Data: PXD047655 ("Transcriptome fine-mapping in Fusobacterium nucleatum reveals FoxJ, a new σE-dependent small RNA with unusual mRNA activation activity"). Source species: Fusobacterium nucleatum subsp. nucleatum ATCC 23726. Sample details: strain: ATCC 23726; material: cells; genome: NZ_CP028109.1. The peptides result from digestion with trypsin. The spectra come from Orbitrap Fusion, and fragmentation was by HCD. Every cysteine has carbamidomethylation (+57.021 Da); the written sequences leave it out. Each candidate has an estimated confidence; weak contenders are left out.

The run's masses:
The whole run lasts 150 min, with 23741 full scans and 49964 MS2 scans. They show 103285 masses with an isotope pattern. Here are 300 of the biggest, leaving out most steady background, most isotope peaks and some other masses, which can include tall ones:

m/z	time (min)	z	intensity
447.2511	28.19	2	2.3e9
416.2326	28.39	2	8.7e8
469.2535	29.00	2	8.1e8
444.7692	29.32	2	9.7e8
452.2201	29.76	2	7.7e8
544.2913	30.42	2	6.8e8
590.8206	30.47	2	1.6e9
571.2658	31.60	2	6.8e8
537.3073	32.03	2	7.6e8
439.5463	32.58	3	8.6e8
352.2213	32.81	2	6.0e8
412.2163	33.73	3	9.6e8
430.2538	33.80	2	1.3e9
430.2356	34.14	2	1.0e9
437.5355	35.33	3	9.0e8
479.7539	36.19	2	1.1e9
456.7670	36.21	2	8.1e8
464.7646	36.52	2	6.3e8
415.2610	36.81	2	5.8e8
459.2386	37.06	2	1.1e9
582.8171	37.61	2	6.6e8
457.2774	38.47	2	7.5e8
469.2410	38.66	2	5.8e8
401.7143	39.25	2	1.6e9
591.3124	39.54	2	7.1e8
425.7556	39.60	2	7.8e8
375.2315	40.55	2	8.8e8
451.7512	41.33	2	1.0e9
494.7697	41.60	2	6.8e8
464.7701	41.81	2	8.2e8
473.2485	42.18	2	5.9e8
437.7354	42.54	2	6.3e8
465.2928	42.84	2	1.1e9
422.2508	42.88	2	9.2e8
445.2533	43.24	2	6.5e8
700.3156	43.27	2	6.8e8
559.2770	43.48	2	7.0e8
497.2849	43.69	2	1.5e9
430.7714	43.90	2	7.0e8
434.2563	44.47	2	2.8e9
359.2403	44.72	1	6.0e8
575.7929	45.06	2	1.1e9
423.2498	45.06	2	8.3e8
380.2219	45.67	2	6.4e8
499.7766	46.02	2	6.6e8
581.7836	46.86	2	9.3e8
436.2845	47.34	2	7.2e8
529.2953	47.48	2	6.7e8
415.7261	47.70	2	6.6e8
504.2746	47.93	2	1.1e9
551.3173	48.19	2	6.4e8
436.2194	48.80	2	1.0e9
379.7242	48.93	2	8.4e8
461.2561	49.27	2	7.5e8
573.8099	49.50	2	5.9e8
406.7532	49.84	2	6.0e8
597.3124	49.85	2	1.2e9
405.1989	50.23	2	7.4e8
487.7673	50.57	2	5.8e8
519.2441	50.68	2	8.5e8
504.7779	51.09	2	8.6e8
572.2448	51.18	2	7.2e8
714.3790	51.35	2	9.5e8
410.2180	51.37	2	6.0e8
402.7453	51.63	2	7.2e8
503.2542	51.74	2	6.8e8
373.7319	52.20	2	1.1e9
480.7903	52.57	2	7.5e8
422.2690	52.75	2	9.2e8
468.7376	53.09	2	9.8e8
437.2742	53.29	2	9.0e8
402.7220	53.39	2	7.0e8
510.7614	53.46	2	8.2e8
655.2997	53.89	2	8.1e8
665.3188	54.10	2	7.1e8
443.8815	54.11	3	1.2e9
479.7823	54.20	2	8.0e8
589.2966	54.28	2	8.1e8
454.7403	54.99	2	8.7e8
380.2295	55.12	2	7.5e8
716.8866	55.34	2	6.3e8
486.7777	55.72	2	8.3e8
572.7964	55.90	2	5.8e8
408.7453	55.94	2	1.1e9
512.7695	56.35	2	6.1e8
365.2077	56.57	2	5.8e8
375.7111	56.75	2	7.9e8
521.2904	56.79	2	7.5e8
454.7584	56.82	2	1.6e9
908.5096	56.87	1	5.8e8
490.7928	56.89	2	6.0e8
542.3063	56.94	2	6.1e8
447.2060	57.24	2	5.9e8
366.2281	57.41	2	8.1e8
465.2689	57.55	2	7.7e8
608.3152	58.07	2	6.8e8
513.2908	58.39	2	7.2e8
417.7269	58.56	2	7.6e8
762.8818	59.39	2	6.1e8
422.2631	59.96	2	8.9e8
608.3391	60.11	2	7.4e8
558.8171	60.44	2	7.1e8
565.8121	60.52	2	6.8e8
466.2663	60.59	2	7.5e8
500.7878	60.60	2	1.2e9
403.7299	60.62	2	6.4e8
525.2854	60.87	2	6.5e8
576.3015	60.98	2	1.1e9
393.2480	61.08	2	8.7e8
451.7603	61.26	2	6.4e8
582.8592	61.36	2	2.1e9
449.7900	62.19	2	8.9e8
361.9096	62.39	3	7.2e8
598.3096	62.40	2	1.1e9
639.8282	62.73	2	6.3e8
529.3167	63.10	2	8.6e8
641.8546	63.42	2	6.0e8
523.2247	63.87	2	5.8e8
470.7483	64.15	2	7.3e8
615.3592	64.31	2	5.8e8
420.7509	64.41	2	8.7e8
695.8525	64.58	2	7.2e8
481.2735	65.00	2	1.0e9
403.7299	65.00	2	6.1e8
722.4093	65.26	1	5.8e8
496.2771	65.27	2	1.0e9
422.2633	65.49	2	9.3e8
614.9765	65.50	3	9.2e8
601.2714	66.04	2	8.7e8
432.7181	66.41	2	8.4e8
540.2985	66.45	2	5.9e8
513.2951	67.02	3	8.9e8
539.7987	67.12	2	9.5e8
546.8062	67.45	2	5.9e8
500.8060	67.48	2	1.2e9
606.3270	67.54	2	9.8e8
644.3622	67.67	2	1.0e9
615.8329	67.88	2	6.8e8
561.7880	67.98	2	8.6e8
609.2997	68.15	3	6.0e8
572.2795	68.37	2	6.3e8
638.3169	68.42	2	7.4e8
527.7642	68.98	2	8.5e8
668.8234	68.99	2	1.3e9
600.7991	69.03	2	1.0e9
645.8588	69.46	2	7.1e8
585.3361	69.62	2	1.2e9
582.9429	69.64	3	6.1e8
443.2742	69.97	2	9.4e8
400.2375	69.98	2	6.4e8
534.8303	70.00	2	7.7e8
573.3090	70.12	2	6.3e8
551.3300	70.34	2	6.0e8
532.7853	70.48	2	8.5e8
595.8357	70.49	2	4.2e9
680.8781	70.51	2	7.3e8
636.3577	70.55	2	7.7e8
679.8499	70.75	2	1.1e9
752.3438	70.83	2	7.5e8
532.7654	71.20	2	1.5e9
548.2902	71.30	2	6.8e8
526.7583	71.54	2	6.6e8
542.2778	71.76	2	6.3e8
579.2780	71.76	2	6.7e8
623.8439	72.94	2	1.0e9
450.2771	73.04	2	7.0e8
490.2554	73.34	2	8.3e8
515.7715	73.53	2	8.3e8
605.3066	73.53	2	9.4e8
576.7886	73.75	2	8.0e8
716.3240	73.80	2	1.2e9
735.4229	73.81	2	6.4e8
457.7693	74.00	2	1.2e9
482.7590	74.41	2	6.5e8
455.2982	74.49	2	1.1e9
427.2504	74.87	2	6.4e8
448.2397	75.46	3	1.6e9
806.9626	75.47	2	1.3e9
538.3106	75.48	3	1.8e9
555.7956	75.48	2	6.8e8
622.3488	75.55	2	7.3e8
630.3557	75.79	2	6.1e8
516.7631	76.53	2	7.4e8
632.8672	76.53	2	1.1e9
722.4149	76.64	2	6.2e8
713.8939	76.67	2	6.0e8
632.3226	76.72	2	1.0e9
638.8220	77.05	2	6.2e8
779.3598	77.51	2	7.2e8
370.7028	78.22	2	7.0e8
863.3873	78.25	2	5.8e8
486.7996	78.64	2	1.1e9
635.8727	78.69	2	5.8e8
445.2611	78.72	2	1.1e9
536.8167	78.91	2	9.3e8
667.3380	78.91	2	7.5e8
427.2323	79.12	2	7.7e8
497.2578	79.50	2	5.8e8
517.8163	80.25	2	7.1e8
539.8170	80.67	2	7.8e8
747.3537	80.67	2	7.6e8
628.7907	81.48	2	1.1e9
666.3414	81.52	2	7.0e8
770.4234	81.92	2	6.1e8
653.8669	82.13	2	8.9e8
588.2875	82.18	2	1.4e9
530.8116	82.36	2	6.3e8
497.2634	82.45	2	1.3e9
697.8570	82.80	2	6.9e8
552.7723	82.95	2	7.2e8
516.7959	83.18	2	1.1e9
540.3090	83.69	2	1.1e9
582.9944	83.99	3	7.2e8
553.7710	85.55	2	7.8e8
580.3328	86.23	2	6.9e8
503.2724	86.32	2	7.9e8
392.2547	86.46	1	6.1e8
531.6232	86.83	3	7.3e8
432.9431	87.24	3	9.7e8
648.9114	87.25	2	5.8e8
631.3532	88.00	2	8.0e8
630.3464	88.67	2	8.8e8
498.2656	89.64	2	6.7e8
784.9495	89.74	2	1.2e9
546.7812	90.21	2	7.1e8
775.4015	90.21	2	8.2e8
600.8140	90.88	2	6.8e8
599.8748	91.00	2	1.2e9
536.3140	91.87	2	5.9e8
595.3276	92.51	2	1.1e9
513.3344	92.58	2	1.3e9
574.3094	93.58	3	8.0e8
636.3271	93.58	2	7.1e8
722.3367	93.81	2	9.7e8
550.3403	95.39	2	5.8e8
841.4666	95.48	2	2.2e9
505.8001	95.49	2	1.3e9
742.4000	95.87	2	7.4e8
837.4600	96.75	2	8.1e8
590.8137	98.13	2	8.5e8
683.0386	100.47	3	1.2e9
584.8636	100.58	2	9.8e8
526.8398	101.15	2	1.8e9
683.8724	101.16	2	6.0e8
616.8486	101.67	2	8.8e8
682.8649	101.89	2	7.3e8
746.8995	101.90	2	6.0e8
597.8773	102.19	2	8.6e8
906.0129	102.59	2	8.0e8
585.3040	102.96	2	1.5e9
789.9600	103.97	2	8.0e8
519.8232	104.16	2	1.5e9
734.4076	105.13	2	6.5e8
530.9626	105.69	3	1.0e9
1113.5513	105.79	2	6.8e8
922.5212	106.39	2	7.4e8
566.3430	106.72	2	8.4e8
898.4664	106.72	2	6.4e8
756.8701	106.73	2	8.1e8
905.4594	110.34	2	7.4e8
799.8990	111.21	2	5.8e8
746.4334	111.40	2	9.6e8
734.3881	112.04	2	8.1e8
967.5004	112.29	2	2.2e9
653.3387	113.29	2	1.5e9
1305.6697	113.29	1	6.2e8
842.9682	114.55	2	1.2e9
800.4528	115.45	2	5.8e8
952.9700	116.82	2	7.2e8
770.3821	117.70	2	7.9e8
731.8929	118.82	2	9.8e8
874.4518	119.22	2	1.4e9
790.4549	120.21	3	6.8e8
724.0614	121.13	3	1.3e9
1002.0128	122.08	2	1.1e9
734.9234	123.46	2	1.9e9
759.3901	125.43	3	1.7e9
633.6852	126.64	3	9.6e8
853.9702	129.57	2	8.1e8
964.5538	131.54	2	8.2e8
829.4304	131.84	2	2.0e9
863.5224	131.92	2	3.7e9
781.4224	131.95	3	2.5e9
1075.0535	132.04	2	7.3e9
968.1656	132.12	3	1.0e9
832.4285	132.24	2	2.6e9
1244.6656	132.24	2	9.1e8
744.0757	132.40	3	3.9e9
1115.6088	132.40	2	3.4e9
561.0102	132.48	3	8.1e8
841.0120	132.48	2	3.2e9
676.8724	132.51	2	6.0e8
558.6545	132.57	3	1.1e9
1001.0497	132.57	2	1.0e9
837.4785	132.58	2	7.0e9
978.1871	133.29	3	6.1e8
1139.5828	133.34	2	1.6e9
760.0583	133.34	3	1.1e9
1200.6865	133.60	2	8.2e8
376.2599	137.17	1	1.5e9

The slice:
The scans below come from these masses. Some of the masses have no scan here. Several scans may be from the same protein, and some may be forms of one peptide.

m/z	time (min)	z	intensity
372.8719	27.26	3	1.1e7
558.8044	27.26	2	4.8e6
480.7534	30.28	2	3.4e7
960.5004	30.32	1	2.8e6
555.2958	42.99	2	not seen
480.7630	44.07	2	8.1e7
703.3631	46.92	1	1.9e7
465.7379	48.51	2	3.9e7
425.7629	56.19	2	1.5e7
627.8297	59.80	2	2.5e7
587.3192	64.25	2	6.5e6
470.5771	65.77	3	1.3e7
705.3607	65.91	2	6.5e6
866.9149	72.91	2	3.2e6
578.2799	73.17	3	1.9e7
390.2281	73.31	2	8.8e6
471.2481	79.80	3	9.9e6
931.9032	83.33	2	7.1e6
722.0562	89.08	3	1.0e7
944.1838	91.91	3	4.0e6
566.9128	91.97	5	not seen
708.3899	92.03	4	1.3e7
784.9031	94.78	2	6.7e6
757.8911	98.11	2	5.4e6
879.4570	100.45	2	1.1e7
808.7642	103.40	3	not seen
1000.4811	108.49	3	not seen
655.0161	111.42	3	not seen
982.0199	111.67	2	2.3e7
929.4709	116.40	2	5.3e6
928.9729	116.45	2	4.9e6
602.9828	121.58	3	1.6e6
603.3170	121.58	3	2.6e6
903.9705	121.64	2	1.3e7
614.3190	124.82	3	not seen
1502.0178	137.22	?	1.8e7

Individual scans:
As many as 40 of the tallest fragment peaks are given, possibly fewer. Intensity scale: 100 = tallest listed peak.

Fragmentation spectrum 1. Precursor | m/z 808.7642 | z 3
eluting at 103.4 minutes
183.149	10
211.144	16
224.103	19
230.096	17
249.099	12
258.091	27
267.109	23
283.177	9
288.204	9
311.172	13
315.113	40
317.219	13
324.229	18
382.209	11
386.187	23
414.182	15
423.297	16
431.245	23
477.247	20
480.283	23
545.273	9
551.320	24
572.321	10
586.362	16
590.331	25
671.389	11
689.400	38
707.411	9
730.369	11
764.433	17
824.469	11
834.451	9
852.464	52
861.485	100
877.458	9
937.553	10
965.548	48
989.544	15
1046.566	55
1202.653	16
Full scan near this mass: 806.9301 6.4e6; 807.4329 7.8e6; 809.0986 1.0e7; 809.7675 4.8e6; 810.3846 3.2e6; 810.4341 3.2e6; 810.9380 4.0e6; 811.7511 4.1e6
Putative peptide: EHPLIVYIPCGVGGAPGGVAYGLK - 0.99
Annotation: [(183.149, "int(PL-CO)"), (211.144, "int(PL)"), (230.096, "int(PC-CO)"), (249.099, "b2-H2O"), (258.091, "int(PC)"), (267.109, "b2"), (311.172, "int(PGGV)"), (315.113, "int(PCG)"), (317.219, "y3"), (324.229, "int(PLI)"), (382.209, "int(PGGVA)"), (414.182, "int(PCGV)"), (423.297, "int(PLIV)"), (431.245, "y9 2+"), (477.247, "b4"), (480.283, "y4"), (545.273, "int(PGGVAY)"), (551.320, "y5"), (572.321, "b5-H2O"), (586.362, "int(PLIVY)"), (590.331, "b5"), (671.389, "b6-H2O"), (689.400, "b6"), (707.411, "y7"), (730.369, "y16 2+"), (764.433, "y8"), (824.469, "a7"), (834.451, "b7-H2O"), (852.464, "b7"), (861.485, "y9"), (937.553, "a8"), (965.548, "b8"), (989.544, "y11"), (1046.566, "y12"), (1202.653, "y14")]

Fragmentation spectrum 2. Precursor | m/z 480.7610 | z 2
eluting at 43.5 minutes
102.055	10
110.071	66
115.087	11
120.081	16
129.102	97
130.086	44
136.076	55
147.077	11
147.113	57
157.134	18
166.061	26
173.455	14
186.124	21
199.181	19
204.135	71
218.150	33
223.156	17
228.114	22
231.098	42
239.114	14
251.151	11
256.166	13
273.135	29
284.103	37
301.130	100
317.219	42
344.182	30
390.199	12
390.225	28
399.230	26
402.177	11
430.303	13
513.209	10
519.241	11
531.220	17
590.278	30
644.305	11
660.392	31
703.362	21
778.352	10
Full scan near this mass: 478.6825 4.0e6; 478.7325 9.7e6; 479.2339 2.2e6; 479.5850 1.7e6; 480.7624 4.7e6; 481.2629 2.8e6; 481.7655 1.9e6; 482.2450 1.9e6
Putative peptide: YHTEILGK - 0.99
Annotation: [(102.055, "imm(E)"), (110.071, "imm(H)"), (129.102, "y1-H2O"), (130.086, "y1-NH3"), (136.076, "imm(Y)"), (147.113, "y1"), (186.124, "y2-H2O"), (204.135, "y2"), (231.098, "int(TE)"), (239.114, "int(HT)"), (273.135, "a2"), (301.130, "b2"), (317.219, "y3"), (344.182, "int(TEI)"), (390.225, "y7-H2O 2+"), (399.230, "y7 2+"), (402.177, "b3"), (430.303, "y4"), (513.209, "b4-H2O"), (531.220, "b4"), (644.305, "b5"), (660.392, "y6")]
Probable second peptide in the scan: AAILAEGDAK (2+), giving y2 218.150, b3 256.166, y4 390.199, y5 519.241, y6 590.278, y7 703.362

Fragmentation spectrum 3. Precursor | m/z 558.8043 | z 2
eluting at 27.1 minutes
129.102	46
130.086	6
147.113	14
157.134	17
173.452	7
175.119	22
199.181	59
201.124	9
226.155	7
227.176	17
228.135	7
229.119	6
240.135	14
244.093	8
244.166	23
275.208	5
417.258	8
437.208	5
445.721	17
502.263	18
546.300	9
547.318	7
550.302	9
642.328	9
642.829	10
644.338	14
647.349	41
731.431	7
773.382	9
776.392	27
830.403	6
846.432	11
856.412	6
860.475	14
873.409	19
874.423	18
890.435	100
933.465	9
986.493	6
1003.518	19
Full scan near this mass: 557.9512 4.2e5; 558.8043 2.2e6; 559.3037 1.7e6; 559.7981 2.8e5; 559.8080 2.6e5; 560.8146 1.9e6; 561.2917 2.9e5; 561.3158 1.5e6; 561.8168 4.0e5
Putative peptide: ILNETENKR - 0.99
Annotation: [(175.119, "y1"), (199.181, "a2"), (227.176, "b2"), (228.135, "int(LN)"), (244.093, "int(NE)"), (417.258, "y3"), (437.208, "y7-NH3 2+"), (445.721, "y7 2+"), (502.263, "y8 2+"), (546.300, "y4"), (647.349, "y5"), (776.392, "y6"), (873.409, "y7-NH3"), (890.435, "y7"), (986.493, "y8-NH3"), (1003.518, "y8")]

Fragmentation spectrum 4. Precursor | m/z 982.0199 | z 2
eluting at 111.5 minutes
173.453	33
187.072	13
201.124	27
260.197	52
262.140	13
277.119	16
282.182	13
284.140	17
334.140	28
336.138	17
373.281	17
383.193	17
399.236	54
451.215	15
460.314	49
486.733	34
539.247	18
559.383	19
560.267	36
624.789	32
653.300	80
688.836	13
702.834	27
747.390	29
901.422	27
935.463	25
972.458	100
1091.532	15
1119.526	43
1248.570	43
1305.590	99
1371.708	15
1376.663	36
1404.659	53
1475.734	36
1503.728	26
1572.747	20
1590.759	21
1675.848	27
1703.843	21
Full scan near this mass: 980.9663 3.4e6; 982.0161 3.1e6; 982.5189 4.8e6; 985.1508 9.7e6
Putative peptide: RIEPSSCAAFEGVVSLLK - 0.99
Annotation: [(187.072, "int(EG)"), (201.124, "int(SL)"), (260.197, "y2"), (277.119, "int(FE)"), (334.140, "int(FEG)"), (373.281, "y3"), (399.236, "b3"), (460.314, "y4"), (486.733, "b9 2+"), (559.383, "y5"), (560.267, "b10 2+"), (624.789, "b11 2+"), (653.300, "b12 2+"), (702.834, "b13 2+"), (901.422, "b8"), (972.458, "b9"), (1091.532, "a10"), (1119.526, "b10"), (1248.570, "b11"), (1305.590, "b12"), (1376.663, "a13"), (1404.659, "b13"), (1475.734, "a14"), (1503.728, "b14"), (1572.747, "b15-H2O"), (1590.759, "b15"), (1675.848, "y16-H2O"), (1703.843, "b16")]

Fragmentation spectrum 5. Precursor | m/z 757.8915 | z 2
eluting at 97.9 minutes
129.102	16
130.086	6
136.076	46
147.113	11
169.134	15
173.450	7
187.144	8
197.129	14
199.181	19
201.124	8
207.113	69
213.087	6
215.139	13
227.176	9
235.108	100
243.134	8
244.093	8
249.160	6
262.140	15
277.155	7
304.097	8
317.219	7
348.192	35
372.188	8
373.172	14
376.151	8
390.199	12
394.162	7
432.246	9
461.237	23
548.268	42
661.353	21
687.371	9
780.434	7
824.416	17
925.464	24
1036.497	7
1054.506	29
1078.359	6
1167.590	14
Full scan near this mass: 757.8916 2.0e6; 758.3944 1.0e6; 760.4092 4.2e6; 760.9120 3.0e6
Putative peptide: AYLIETYLSAQDK - 0.99
Annotation: [(129.102, "y1-H2O"), (130.086, "y1-NH3"), (136.076, "imm(Y)"), (147.113, "y1"), (199.181, "int(LI-CO)"), (201.124, "int(LS)"), (207.113, "a2"), (215.139, "int(IE-CO)"), (227.176, "int(LI)"), (235.108, "b2"), (243.134, "int(IE)"), (244.093, "int(QD)"), (249.160, "int(YL-CO)"), (262.140, "y2"), (277.155, "int(YL)"), (348.192, "b3"), (372.188, "y3-H2O"), (373.172, "y3-NH3"), (376.151, "int(ETY-H2O)"), (390.199, "y3"), (394.162, "int(ETY)"), (461.237, "y4"), (548.268, "y5"), (661.353, "y6"), (824.416, "y7"), (925.464, "y8"), (1036.497, "y9-H2O"), (1054.506, "y9"), (1167.590, "y10")]

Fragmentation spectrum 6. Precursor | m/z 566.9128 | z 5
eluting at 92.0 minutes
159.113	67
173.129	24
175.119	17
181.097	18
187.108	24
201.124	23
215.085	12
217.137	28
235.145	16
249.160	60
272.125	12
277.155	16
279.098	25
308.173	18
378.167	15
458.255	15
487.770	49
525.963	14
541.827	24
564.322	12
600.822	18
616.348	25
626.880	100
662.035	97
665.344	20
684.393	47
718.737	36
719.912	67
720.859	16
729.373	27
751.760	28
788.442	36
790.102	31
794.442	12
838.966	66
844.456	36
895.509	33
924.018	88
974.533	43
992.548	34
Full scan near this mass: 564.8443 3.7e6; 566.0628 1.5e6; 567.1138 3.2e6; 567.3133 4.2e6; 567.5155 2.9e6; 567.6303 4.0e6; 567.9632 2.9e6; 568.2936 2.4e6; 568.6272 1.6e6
Putative peptide: ISVYDVGIHGITHADGLAVARPSGLVGR - 0.99
Annotation: [(159.113, "int(SV-CO)"), (173.129, "a2"), (175.119, "y1"), (187.108, "int(SV)"), (201.124, "b2"), (272.125, "int(DVG)"), (279.098, "int(YD)"), (308.173, "int(GIH)"), (378.167, "int(VYD)"), (525.963, "y16 3+"), (541.827, "y11 2+"), (616.348, "y19 3+"), (626.880, "y13 2+"), (662.035, "y20 3+"), (684.393, "y14 2+"), (718.737, "y22 3+"), (719.912, "y15 2+"), (751.760, "y23 3+"), (788.442, "y16 2+"), (790.102, "y24 3+"), (838.966, "y17 2+"), (844.456, "y25 3+"), (895.509, "y18 2+"), (924.018, "y19 2+"), (992.548, "y20 2+")]

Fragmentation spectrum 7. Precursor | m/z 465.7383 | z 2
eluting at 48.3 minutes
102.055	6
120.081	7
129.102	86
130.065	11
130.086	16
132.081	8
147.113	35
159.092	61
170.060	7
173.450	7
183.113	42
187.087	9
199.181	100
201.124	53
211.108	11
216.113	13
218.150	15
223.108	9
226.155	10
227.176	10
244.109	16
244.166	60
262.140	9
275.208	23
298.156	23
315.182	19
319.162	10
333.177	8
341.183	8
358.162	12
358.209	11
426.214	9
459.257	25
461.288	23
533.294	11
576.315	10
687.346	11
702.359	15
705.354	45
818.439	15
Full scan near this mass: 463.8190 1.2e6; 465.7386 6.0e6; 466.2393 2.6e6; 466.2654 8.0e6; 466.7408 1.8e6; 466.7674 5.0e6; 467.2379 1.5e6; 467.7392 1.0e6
Putative peptide: EVGWTNPK - 0.99
Annotation: [(102.055, "a1"), (129.102, "y1-H2O"), (130.086, "y1-NH3"), (147.113, "y1"), (159.092, "imm(W)"), (201.124, "a2"), (211.108, "b2-H2O"), (226.155, "y2-H2O"), (244.166, "y2"), (341.183, "y3-NH3"), (358.209, "y3"), (459.257, "y4"), (702.359, "y6")]

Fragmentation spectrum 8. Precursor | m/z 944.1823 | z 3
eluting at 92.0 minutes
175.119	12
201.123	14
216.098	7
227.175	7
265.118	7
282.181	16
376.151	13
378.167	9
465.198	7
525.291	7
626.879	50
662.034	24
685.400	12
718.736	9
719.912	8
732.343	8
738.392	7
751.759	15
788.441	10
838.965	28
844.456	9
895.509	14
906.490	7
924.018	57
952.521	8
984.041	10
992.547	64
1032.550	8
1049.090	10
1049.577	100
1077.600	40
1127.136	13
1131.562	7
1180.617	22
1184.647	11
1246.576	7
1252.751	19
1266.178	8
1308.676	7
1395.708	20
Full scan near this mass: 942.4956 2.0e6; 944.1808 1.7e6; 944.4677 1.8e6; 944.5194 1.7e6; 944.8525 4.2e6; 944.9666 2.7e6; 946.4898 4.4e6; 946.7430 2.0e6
The same neutral mass as scan 6, at another charge and at about the same time. Recurring here: scan 6's y13 2+, y15 2+, y16 2+, y17 2+, y18 2+, y19 2+, y20 2+ and y25 3+.
Putative peptide: ISVYDVGIHGITHADGLAVARPSGLVGR - 0.99
Annotation: [(175.119, "y1"), (201.123, "b2"), (282.181, "b3-H2O"), (378.167, "int(VYD)"), (465.198, "int(SVYD)"), (626.879, "y13 2+"), (685.400, "y7"), (719.912, "y15 2+"), (788.441, "y16 2+"), (838.965, "y17 2+"), (844.456, "y25 3+"), (895.509, "y18 2+"), (906.490, "y27 3+"), (924.018, "y19 2+"), (984.041, "y20-NH3 2+"), (992.547, "y20 2+"), (1049.090, "y21 2+"), (1077.600, "y22 2+"), (1127.136, "y23 2+"), (1184.647, "y24 2+"), (1252.751, "y13"), (1266.178, "y25 2+")]
Probable second peptide in the scan: EYTVSQMPPLLQNPDR (2+), giving y8 952.521, y9 1049.577, y10 1180.617, y11 1308.676, y12 1395.708

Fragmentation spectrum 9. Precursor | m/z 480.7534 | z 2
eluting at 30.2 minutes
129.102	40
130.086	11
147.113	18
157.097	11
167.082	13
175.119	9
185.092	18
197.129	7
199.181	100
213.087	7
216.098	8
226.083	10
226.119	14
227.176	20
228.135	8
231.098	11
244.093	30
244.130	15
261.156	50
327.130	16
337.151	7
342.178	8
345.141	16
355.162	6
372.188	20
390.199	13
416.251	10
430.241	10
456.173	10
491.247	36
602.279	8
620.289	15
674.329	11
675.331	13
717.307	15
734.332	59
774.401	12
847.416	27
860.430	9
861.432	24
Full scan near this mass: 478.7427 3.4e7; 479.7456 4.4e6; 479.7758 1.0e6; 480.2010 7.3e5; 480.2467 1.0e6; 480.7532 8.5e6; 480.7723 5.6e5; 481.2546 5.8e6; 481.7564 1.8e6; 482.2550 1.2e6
Relative to scan 3, this peptide measures about 156.10 Da lighter. The peaks in common include scan 3's b2. Shifted by that mass: scan 3's y3 to 261.156 (y2 here), y4 to 390.199 (y3 here), y5 to 491.247 (y4 here), y6 to 620.289 (y5 here), y7 to 734.332 (y6 here).
Putative peptide: ILNETENK - 0.99
Annotation: [(129.102, "y1-H2O"), (130.086, "y1-NH3"), (147.113, "y1"), (199.181, "a2"), (213.087, "int(ET-H2O)"), (216.098, "int(NE-CO)"), (226.083, "int(NE-H2O)"), (227.176, "b2"), (228.135, "int(LN)"), (231.098, "int(ET)"), (244.093, "int(NE)"), (244.130, "y2-NH3"), (261.156, "y2"), (327.130, "int(NET-H2O)"), (345.141, "int(NET)"), (372.188, "y3-H2O"), (390.199, "y3"), (491.247, "y4"), (602.279, "y5-H2O"), (620.289, "y5"), (717.307, "y6-NH3"), (734.332, "y6"), (847.416, "y7")]

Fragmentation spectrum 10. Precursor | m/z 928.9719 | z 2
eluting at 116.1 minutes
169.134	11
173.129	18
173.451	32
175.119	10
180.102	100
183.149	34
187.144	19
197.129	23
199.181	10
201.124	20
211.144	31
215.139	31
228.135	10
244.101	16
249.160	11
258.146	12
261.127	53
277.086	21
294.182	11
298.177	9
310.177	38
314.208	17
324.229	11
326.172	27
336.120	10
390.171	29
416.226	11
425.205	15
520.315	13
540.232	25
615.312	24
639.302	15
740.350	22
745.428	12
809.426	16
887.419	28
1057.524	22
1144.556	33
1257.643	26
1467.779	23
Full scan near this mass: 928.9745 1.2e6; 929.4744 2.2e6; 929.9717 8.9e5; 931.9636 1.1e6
Putative peptide: LM[Oxidation]EPILSGIFTVDDYK - 0.99
Annotation: [(197.129, "b2-CH4SO"), (258.146, "int(LSG)"), (261.127, "b2"), (310.177, "y2"), (314.208, "int(ILS)"), (324.229, "int(PIL)"), (326.172, "b3-CH4SO"), (390.171, "b3"), (425.205, "y3"), (540.232, "y4"), (639.302, "y5"), (740.350, "y6"), (887.419, "y7"), (1057.524, "y9"), (1144.556, "y10"), (1257.643, "y11"), (1467.779, "y13")]

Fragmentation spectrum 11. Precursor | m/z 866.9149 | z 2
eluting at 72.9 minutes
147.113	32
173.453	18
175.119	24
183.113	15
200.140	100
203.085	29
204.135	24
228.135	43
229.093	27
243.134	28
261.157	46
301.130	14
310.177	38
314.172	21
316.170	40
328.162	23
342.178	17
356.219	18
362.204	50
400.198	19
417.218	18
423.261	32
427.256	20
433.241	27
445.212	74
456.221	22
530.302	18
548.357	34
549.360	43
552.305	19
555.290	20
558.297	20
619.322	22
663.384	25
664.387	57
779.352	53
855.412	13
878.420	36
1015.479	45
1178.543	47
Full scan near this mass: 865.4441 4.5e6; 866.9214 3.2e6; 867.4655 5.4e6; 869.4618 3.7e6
Putative peptide: NINNVYHVCWATGGK - 0.99
Annotation: [(147.113, "y1"), (200.140, "a2"), (204.135, "y2"), (228.135, "b2"), (229.093, "int(NN)"), (261.157, "y3"), (301.130, "int(YH)"), (328.162, "int(NNV)"), (342.178, "b3"), (362.204, "y4"), (400.198, "int(VYH)"), (433.241, "y5"), (456.221, "b4"), (555.290, "b5"), (619.322, "y6"), (779.352, "y7"), (855.412, "b7"), (878.420, "y8"), (1015.479, "y9"), (1178.543, "y10")]

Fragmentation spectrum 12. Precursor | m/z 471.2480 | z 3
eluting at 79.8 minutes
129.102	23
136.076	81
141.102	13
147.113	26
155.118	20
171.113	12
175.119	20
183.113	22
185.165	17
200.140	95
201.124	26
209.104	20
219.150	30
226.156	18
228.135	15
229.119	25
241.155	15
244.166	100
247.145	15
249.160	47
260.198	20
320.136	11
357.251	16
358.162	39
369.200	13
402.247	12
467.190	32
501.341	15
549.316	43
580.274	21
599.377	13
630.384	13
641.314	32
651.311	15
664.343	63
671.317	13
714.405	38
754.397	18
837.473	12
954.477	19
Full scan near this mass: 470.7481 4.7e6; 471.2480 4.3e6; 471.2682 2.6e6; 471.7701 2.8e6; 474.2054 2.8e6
Putative peptide: HAEELAMEAGLLK - 0.99
Annotation: [(129.102, "y1-H2O"), (147.113, "y1"), (209.104, "b2"), (260.198, "y2"), (320.136, "b3-H2O"), (467.190, "b4"), (501.341, "y5"), (580.274, "b5"), (630.384, "y6"), (651.311, "b6")]

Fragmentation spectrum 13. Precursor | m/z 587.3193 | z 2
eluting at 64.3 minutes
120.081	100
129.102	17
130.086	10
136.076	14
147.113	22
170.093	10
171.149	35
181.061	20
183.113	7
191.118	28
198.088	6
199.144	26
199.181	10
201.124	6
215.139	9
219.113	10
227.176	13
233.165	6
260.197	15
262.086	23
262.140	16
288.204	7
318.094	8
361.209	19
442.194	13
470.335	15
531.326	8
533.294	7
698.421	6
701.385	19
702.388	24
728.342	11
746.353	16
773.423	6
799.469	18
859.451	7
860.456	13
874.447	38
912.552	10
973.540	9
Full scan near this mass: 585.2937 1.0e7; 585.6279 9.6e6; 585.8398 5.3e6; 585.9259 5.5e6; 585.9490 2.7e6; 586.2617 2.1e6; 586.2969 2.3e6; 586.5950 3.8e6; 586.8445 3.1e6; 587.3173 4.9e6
Putative peptide: NM[Oxidation]ITNNPLIK - 0.99
Annotation: [(129.102, "y1-H2O"), (130.086, "y1-NH3"), (147.113, "y1"), (198.088, "b2-CH4SO"), (260.197, "y2"), (262.086, "b2"), (470.335, "y4"), (698.421, "y6"), (799.469, "y7"), (912.552, "y8")]

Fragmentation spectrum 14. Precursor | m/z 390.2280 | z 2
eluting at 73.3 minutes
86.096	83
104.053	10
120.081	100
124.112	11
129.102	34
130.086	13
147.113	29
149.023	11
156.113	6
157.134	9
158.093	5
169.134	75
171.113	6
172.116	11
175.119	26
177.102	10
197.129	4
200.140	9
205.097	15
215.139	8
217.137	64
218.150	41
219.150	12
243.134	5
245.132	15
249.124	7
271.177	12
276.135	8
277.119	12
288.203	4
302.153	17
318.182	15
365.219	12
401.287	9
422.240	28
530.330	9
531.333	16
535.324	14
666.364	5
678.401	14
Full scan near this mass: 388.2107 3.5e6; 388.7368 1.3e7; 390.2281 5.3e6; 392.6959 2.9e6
Putative peptide: IMIGFAK - 0.99
Annotation: [(86.096, "imm(L/I)"), (104.053, "imm(M)"), (120.081, "imm(F)"), (129.102, "y1-H2O"), (130.086, "y1-NH3"), (147.113, "y1"), (171.113, "int(IG)"), (177.102, "int(GF-CO)"), (200.140, "y2-H2O"), (205.097, "int(GF)"), (217.137, "a2"), (218.150, "y2"), (245.132, "b2"), (276.135, "int(GFA)"), (302.153, "int(MIG)"), (318.182, "int(IGF)"), (365.219, "y3"), (422.240, "y4"), (535.324, "y5"), (666.364, "y6")]

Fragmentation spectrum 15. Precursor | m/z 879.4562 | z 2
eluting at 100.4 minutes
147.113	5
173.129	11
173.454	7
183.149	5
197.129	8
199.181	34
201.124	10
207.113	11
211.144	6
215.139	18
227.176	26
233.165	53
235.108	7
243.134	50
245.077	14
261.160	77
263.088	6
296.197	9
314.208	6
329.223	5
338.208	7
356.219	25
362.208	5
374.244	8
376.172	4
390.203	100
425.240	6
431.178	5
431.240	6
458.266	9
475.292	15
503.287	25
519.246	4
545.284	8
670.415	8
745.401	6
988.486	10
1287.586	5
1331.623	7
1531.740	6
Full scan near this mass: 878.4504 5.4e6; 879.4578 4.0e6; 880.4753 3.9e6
Putative peptide: IISIDDINETVNHFK - 0.99
Annotation: [(147.113, "y1"), (199.181, "a2"), (227.176, "b2"), (296.197, "b3-H2O"), (314.208, "b3"), (431.240, "y3"), (545.284, "y4"), (745.401, "y6"), (988.486, "y8"), (1331.623, "y11"), (1531.740, "y13")]

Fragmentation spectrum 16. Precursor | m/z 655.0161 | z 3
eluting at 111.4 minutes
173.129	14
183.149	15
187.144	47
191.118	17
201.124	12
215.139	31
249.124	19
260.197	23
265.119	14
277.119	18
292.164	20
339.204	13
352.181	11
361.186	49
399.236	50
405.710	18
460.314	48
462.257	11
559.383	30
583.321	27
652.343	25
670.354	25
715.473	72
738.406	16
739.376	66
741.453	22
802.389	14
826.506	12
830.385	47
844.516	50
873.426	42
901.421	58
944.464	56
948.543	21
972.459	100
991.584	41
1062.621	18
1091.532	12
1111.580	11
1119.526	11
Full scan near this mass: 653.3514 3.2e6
The same neutral mass as scan 4, at another charge and at about the same time. The peaks in common include scan 4's b3, b8, b9, b10, y2, y4 and y5.
Putative peptide: RIEPSSCAAFEGVVSLLK - 0.99
Annotation: [(173.129, "int(SL-CO)"), (187.144, "y3 2+"), (191.118, "b3-H2O 2+"), (201.124, "int(SL)"), (249.124, "int(FE-CO)"), (260.197, "y2"), (277.119, "int(FE)"), (292.164, "b5 2+"), (399.236, "b3"), (460.314, "y4"), (559.383, "y5"), (583.321, "b5"), (652.343, "b6-H2O"), (670.354, "b6"), (715.473, "y7"), (802.389, "a7"), (826.506, "y8-H2O"), (830.385, "b7"), (844.516, "y8"), (873.426, "a8"), (901.421, "b8"), (944.464, "a9"), (972.459, "b9"), (991.584, "y9"), (1062.621, "y10"), (1091.532, "a10"), (1119.526, "b10")]

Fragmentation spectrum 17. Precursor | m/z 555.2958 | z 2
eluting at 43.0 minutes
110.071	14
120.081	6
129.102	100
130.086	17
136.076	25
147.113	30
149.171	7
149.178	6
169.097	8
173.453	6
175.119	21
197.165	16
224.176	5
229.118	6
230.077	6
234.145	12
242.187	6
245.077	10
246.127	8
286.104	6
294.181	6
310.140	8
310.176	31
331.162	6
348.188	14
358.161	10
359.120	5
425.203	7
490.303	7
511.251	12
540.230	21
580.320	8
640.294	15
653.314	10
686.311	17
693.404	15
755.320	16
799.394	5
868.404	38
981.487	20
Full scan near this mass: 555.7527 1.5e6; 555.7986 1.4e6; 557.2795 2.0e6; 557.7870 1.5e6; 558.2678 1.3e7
Putative peptide: KLLDEYNSK - 0.99
Annotation: [(129.102, "y1-H2O"), (130.086, "y1-NH3"), (136.076, "imm(Y)"), (147.113, "y1"), (224.176, "b2-H2O"), (234.145, "y2"), (242.187, "b2"), (331.162, "y3-NH3"), (348.188, "y3"), (358.161, "int(LDE)"), (511.251, "y4"), (640.294, "y5"), (755.320, "y6"), (868.404, "y7"), (981.487, "y8")]

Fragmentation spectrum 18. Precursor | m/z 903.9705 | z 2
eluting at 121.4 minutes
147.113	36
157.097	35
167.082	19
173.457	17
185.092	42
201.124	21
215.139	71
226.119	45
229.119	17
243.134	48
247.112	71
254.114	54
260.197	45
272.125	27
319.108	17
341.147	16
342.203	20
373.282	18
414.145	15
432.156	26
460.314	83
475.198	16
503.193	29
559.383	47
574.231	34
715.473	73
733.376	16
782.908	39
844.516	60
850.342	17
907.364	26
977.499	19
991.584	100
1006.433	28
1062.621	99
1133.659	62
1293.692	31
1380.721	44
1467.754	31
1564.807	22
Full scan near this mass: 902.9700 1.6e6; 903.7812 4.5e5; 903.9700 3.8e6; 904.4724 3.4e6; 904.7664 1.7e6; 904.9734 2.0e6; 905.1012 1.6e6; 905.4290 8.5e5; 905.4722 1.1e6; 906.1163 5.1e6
Against scan 4, the neutral mass is about 156.10 Da lighter. Recurring here: that scan's y2, y3, y4 and y5. Shifted by that mass: that scan's b3 to 243.134 (b2 here).
Putative peptide: IEPSSCAAFEGVVSLLK - 0.99
Annotation: [(147.113, "y1"), (157.097, "int(GV)"), (167.082, "int(PS-H2O)"), (185.092, "int(PS)"), (201.124, "int(SL)"), (215.139, "a2"), (243.134, "b2"), (254.114, "int(PSS-H2O)"), (260.197, "y2"), (272.125, "int(PSS)"), (319.108, "int(SCA)"), (373.282, "y3"), (432.156, "int(PSSC)"), (460.314, "y4"), (503.193, "int(PSSCA)"), (559.383, "y5"), (574.231, "int(PSSCAA)"), (715.473, "y7"), (782.908, "y15 2+"), (844.516, "y8"), (991.584, "y9"), (1062.621, "y10"), (1133.659, "y11"), (1293.692, "y12"), (1380.721, "y13"), (1467.754, "y14"), (1564.807, "y15")]

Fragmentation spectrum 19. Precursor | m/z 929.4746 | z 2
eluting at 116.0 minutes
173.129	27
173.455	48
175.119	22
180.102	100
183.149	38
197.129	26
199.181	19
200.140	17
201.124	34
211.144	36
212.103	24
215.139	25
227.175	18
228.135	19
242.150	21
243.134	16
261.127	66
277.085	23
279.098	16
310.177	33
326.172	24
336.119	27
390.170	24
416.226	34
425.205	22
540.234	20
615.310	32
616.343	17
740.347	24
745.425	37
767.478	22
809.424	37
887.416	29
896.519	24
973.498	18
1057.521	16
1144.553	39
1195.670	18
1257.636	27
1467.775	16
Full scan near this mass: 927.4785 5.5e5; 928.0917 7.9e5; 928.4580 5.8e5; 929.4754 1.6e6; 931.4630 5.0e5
Putative peptide: LM[Oxidation]EPILSGIFTVDDYK at M+1 - 0.99
Annotation: [(197.129, "b2-CH4SO"), (261.127, "b2"), (310.177, "y2"), (326.172, "b3-CH4SO"), (390.170, "b3"), (425.205, "y3"), (540.234, "y4"), (740.347, "y6"), (887.416, "y7"), (1057.521, "y9"), (1144.553, "y10"), (1257.636, "y11"), (1467.775, "y13")]

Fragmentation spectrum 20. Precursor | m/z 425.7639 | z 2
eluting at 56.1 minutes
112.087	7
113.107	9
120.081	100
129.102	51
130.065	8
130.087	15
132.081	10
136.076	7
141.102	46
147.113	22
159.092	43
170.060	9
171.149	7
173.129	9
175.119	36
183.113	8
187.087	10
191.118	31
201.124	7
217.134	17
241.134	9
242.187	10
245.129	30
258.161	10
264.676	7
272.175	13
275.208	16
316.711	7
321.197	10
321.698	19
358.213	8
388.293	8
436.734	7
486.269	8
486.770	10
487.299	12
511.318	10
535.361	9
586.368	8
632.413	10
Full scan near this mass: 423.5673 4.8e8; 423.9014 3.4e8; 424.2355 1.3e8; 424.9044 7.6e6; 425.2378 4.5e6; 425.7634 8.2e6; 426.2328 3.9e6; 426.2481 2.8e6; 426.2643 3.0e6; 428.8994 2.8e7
Putative peptide: FAPFIKK - 0.99
Annotation: [(120.081, "imm(F)"), (129.102, "y1-H2O"), (130.087, "y1-NH3"), (147.113, "y1"), (191.118, "a2"), (275.208, "y2"), (316.711, "y5 2+"), (358.213, "int(PFI)"), (388.293, "y3"), (535.361, "y4"), (632.413, "y5")]

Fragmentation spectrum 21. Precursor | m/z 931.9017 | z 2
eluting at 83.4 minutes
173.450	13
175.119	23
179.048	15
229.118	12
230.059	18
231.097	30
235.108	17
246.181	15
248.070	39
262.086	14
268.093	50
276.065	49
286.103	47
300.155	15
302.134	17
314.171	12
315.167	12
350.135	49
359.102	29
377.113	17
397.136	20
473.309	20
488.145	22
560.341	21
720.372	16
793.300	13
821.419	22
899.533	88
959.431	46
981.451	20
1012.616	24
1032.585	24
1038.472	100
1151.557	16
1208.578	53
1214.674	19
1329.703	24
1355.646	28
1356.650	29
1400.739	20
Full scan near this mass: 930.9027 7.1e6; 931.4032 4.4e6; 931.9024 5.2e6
Putative peptide: KNSDADPMSYFVDDEK at M+2 - 0.45; else KN[Deamidated]SDADPMSYFVDDEK at M+1 - 0.10; else another sequence or form - 0.45
Annotation (best match): -

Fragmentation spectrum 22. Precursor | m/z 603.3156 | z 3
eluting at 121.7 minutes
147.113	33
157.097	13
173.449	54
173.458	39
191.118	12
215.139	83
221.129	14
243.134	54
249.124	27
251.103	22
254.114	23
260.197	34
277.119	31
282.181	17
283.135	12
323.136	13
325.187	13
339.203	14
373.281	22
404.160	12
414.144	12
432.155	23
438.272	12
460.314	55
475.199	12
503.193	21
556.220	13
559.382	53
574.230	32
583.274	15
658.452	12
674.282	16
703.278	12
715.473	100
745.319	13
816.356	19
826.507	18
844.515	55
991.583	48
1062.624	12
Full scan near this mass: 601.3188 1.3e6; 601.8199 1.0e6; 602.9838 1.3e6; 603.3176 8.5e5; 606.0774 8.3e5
Putative peptide: IEPSSCAAFEGVVSLLK at M+1 - 0.99
Annotation: [(147.113, "y1"), (157.097, "int(GV)"), (215.139, "a2"), (243.134, "b2"), (249.124, "int(FE-CO)"), (260.197, "y2"), (277.119, "int(FE)"), (373.281, "y3"), (432.155, "int(PSSC)"), (460.314, "y4"), (503.193, "int(PSSCA)"), (559.382, "y5"), (574.230, "int(PSSCAA)"), (658.452, "y6"), (674.282, "b6"), (715.473, "y7"), (745.319, "b7"), (816.356, "b8"), (826.507, "y8-H2O"), (844.515, "y8"), (991.583, "y9"), (1062.624, "y10")]

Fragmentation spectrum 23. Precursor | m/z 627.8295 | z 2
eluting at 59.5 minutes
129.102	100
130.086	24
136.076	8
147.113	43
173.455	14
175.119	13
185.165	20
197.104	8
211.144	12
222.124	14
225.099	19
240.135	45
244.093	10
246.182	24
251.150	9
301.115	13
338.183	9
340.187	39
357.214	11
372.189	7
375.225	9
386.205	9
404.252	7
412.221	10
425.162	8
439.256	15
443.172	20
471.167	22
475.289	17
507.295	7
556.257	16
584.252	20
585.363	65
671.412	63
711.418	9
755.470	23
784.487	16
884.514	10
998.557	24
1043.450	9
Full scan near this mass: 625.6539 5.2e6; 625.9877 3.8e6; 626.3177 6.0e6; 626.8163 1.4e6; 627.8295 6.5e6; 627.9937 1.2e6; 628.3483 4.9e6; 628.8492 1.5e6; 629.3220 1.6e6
Putative peptide: MDSHLPVAGSIK - 0.90
Annotation: [(129.102, "y1-H2O"), (130.086, "y1-NH3"), (147.113, "y1"), (338.183, "int(SHL)"), (404.252, "y4"), (412.221, "int(PVAGS)"), (443.172, "a4"), (471.167, "b4"), (475.289, "y5"), (556.257, "a5"), (584.252, "b5"), (671.412, "y7"), (784.487, "y8")]

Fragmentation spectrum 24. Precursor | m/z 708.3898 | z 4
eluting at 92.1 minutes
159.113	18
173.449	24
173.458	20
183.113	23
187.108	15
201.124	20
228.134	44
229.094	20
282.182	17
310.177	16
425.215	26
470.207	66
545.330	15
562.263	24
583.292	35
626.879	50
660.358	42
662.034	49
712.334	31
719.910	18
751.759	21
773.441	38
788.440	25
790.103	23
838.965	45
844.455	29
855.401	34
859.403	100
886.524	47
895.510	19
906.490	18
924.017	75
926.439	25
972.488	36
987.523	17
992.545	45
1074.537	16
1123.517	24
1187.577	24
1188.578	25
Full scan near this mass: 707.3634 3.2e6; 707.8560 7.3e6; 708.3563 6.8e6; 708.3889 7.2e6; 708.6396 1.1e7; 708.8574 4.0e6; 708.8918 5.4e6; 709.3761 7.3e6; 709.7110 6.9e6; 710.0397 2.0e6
The same neutral mass as scan 6, at another charge and at about the same time. The peaks in common include scan 6's y17 2+, y18 2+, y19 2+, y20 2+, y20 3+, y23 3+, y24 3+ and y25 3+.
Putative peptide: ISVYDVGIHGITHADGLAVARPSGLVGR - 0.90
Annotation: [(183.113, "b2-H2O"), (201.124, "b2"), (282.182, "b3-H2O"), (626.879, "y13 2+"), (662.034, "y20 3+"), (719.910, "y15 2+"), (751.759, "y23 3+"), (788.440, "y16 2+"), (790.103, "y24 3+"), (838.965, "y17 2+"), (844.455, "y25 3+"), (895.510, "y18 2+"), (906.490, "y27 3+"), (924.017, "y19 2+"), (992.545, "y20 2+")]
Probable second peptide in the scan: INNTIFEICYK (2+), giving b2 228.134, y2 310.177, y3 470.207, y4 583.292, y5 712.334, y6 859.403, y7 972.488, y9 1187.577

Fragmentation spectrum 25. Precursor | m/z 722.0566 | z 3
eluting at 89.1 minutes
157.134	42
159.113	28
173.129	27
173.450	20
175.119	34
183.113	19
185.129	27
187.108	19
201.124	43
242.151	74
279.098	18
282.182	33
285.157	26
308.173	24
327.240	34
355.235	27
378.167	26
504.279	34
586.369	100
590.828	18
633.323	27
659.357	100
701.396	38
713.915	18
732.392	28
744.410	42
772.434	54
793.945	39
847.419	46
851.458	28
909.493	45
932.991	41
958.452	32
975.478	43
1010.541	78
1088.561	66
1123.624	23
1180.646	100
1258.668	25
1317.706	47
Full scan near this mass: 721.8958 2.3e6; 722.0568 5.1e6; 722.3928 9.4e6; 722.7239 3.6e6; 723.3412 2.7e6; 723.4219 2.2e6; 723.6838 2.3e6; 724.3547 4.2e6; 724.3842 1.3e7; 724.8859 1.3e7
Relative to scan 8, the neutral mass is about 666.38 Da lighter. Recurring here: scan 8's b2 and y1. Shifted by that mass, divided by the ion's charge: scan 8's y13 to 586.369 (y6 here), y19 2+ to 590.828 (y12 2+ here), y20 2+ to 659.357 (y13 2+ here), y22 2+ to 744.410 (y15 2+ here), y23 2+ to 793.945 (y16 2+ here).
Putative peptide: ISVYDVGIHGITHADGLAVAR - 0.99
Annotation: [(157.134, "int(LA-CO)"), (159.113, "int(SV-CO)"), (173.129, "a2"), (175.119, "y1"), (183.113, "b2-H2O"), (185.129, "int(LA)"), (187.108, "int(SV)"), (201.124, "b2"), (242.151, "int(GLA)"), (279.098, "int(YD)"), (282.182, "b3-H2O"), (308.173, "int(GIH)"), (355.235, "int(LAVA)"), (378.167, "int(VYD)"), (586.369, "y6"), (590.828, "y12 2+"), (659.357, "y13 2+"), (701.396, "y7"), (732.392, "b14 2+"), (744.410, "y15 2+"), (772.434, "y8"), (793.945, "y16 2+"), (851.458, "y17 2+"), (909.493, "y9"), (932.991, "y18 2+"), (1010.541, "y10"), (1123.624, "y11"), (1180.646, "y12"), (1317.706, "y13")]

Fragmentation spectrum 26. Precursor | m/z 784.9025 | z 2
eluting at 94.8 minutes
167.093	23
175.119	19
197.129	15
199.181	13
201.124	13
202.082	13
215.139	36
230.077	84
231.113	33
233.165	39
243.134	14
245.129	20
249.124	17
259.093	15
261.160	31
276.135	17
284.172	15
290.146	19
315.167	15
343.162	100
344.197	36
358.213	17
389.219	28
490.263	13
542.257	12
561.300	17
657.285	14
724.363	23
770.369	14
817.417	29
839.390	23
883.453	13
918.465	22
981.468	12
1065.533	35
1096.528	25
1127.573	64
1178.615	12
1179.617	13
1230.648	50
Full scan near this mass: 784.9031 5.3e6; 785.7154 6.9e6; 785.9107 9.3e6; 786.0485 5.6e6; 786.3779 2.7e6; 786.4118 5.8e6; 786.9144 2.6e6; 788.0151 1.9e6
Putative peptide: NDIVPFIIDEEHK - 0.99
Annotation: [(202.082, "a2"), (230.077, "b2"), (284.172, "y2"), (315.167, "a3"), (343.162, "b3"), (344.197, "int(VPF)"), (358.213, "int(PFI)"), (542.257, "y4"), (657.285, "y5"), (770.369, "y6"), (883.453, "y7"), (1127.573, "y9")]

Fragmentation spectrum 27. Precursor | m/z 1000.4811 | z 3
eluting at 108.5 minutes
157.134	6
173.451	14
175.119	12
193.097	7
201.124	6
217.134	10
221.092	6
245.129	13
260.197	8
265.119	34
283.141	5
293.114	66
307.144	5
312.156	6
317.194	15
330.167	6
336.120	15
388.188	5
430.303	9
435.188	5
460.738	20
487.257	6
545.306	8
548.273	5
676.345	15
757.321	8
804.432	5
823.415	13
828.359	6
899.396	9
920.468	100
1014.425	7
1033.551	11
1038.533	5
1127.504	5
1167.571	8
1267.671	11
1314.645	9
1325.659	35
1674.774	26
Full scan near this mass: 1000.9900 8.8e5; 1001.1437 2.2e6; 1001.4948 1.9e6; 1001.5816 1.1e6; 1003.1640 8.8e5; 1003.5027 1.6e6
Putative peptide: none found

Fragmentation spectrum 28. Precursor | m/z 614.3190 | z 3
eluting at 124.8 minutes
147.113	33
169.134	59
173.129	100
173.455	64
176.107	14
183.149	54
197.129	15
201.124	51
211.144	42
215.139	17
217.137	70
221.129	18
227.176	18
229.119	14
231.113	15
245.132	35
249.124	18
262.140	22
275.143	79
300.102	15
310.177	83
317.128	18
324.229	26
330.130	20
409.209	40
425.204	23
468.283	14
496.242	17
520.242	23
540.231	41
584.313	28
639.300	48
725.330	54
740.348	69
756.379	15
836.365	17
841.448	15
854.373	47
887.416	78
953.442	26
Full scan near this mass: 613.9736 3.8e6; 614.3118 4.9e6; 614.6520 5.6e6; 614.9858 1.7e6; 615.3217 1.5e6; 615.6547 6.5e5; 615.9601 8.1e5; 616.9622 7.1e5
Against scan 10, the neutral mass is about 15.99 Da lighter. The peaks in common include scan 10's y2, y3, y4, y5, y6 and y7. Moved by the same mass: scan 10's b2 to 245.132.
Putative peptide: LMEPILSGIFTVDDYK - 0.99
Annotation: [(147.113, "y1"), (217.137, "a2"), (245.132, "b2"), (310.177, "y2"), (324.229, "int(PIL)"), (330.130, "int(VDD)"), (425.204, "y3"), (468.283, "int(PILSG)"), (540.231, "y4"), (584.313, "b5"), (639.300, "y5"), (740.348, "y6"), (841.448, "b8"), (887.416, "y7")]

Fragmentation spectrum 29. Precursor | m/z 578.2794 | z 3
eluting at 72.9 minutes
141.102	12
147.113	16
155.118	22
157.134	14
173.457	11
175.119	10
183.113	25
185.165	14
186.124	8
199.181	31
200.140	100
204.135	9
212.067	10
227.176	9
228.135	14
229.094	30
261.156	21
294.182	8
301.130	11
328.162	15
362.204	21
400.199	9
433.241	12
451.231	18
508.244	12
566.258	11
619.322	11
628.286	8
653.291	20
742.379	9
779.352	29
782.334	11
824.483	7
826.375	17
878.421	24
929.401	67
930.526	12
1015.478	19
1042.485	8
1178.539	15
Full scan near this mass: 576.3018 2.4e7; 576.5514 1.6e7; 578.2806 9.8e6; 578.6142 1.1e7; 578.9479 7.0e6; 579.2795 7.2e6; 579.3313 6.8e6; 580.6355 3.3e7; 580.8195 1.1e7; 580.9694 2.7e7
The same neutral mass as scan 11, in a different charge state and at about the same time. The peaks in common include that scan's y3, y4, y5, y6, y7, y8, y9 and y10.
Putative peptide: NINNVYHVCWATGGK - 0.99
Annotation: [(147.113, "y1"), (186.124, "y2-H2O"), (200.140, "a2"), (204.135, "y2"), (228.135, "b2"), (229.094, "int(NN)"), (261.156, "y3"), (301.130, "int(YH)"), (328.162, "int(NNV)"), (362.204, "y4"), (400.199, "int(VYH)"), (433.241, "y5"), (508.244, "y9 2+"), (619.322, "y6"), (779.352, "y7"), (878.421, "y8"), (1015.478, "y9"), (1178.539, "y10")]

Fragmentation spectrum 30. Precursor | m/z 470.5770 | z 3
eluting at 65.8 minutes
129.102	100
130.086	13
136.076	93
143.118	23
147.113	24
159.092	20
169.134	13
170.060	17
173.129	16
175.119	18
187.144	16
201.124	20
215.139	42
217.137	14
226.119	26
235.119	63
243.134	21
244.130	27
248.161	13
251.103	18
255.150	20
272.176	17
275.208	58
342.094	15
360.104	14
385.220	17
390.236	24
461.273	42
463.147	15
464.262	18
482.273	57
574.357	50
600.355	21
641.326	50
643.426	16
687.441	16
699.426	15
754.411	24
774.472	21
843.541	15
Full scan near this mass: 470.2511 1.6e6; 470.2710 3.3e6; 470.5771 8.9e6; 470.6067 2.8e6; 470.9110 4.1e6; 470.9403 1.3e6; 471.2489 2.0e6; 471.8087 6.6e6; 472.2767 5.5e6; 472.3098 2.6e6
Putative peptide: LEDDYSILADKK - 0.99
Annotation: [(129.102, "y1-H2O"), (130.086, "y1-NH3"), (136.076, "imm(Y)"), (147.113, "y1"), (215.139, "a2"), (243.134, "b2"), (275.208, "y2"), (342.094, "int(EDD-H2O)"), (360.104, "int(EDD)"), (390.236, "y3"), (461.273, "y4"), (574.357, "y5"), (687.441, "y6"), (774.472, "y7")]
Probable second peptide in the scan: KLMLGGVEVPHTK (3+), giving y2 248.161, y3 385.220, y4 482.273, b6 600.355, b7 699.426

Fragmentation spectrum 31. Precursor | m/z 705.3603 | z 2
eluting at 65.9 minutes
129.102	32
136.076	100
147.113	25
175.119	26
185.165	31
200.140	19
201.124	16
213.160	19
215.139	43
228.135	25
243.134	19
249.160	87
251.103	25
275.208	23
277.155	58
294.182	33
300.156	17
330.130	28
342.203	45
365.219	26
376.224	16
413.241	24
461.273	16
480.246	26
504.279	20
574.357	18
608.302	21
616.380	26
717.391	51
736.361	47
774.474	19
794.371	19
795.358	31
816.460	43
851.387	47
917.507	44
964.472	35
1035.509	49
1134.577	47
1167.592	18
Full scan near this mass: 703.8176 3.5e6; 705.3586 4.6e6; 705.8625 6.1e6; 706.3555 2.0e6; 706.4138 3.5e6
Same neutral mass as scan 30, in a different charge state and at about the same time. Shared peaks include that scan's b2, y1, y2, y4, y5 and y7.
Putative peptide: LEDDYSILADKK - 0.99
Annotation: [(129.102, "y1-H2O"), (136.076, "imm(Y)"), (147.113, "y1"), (215.139, "a2"), (243.134, "b2"), (275.208, "y2"), (300.156, "int(LAD)"), (413.241, "int(ILAD)"), (461.273, "y4"), (574.357, "y5"), (774.474, "y7"), (1167.592, "y10")]
Probable second peptide in the scan: YIVALDQGTTSSR (2+), giving y1 175.119, b2 277.155, b3 376.224, y6 608.302, y7 736.361, y8 851.387, y9 964.472, y10 1035.509, y11 1134.577

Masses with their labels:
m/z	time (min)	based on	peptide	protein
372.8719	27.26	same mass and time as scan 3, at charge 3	ILNETENKR	dsdA
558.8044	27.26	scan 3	ILNETENKR	dsdA
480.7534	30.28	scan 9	ILNETENK	dsdA
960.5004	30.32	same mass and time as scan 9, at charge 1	ILNETENK	dsdA
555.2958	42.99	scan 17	KLLDEYNSK	Fic family protein (D5RBL3)
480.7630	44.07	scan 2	YHTEILGK	dsdA
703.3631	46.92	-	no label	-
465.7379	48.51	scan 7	EVGWTNPK	dsdA
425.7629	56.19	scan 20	FAPFIKK	dsdA
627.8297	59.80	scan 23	MDSHLPVAGSIK	dsdA
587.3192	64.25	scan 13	NM[Oxidation]ITNNPLIK	a variant or close relative of dsdA
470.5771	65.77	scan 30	LEDDYSILADKK	dsdA
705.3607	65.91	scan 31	LEDDYSILADKK	dsdA
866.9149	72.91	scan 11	NINNVYHVCWATGGK	dsdA
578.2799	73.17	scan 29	NINNVYHVCWATGGK	dsdA
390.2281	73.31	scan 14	IMIGFAK	MBOAT family protein (D5RFF3)
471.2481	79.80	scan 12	HAEELAMEAGLLK	dsdA
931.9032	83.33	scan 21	KNSDADPMSYFVDDEK at M+2 (only a guess)	dsdA, if the peptide is right
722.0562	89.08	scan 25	ISVYDVGIHGITHADGLAVAR	dsdA
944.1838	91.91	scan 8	ISVYDVGIHGITHADGLAVARPSGLVGR	dsdA
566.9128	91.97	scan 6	ISVYDVGIHGITHADGLAVARPSGLVGR	dsdA
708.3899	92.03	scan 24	ISVYDVGIHGITHADGLAVARPSGLVGR	dsdA
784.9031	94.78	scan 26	NDIVPFIIDEEHK	Fic family protein (D5RBL3)
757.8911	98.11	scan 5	AYLIETYLSAQDK	Fic family protein (D5RBL3)
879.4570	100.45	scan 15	IISIDDINETVNHFK	Fic family protein (D5RBL3)
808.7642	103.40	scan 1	EHPLIVYIPCGVGGAPGGVAYGLK	dsdA
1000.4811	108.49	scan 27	no label	-
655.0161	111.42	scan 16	RIEPSSCAAFEGVVSLLK	dsdA
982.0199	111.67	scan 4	RIEPSSCAAFEGVVSLLK	dsdA
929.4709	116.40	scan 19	LM[Oxidation]EPILSGIFTVDDYK at M+1	dsdA
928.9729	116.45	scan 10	LM[Oxidation]EPILSGIFTVDDYK	dsdA
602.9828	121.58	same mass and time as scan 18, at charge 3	IEPSSCAAFEGVVSLLK	dsdA
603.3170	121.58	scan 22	IEPSSCAAFEGVVSLLK at M+1	dsdA
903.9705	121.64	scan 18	IEPSSCAAFEGVVSLLK	dsdA
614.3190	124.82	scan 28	LMEPILSGIFTVDDYK	dsdA
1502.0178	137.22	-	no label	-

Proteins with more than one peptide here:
- Scans 1, 2, 3, 4, 6, 7, 8, 9, 10, 11, 12, 13, 16, 18, 19, 20, 22, 23, 24, 25, 28, 29, 30 and 31: 16 peptides of Probable D-serine dehydratase (dsdA, Q8RFX6) or of its close relatives. Scan 21 may belong here too.
- Scans 5, 15, 17 and 26: 4 peptides of Fic family protein (HMPREF0397_0598, D5RBL3). These scans cover residues 61-75, 140-148, 188-200 and 215-227 of its 239 residues.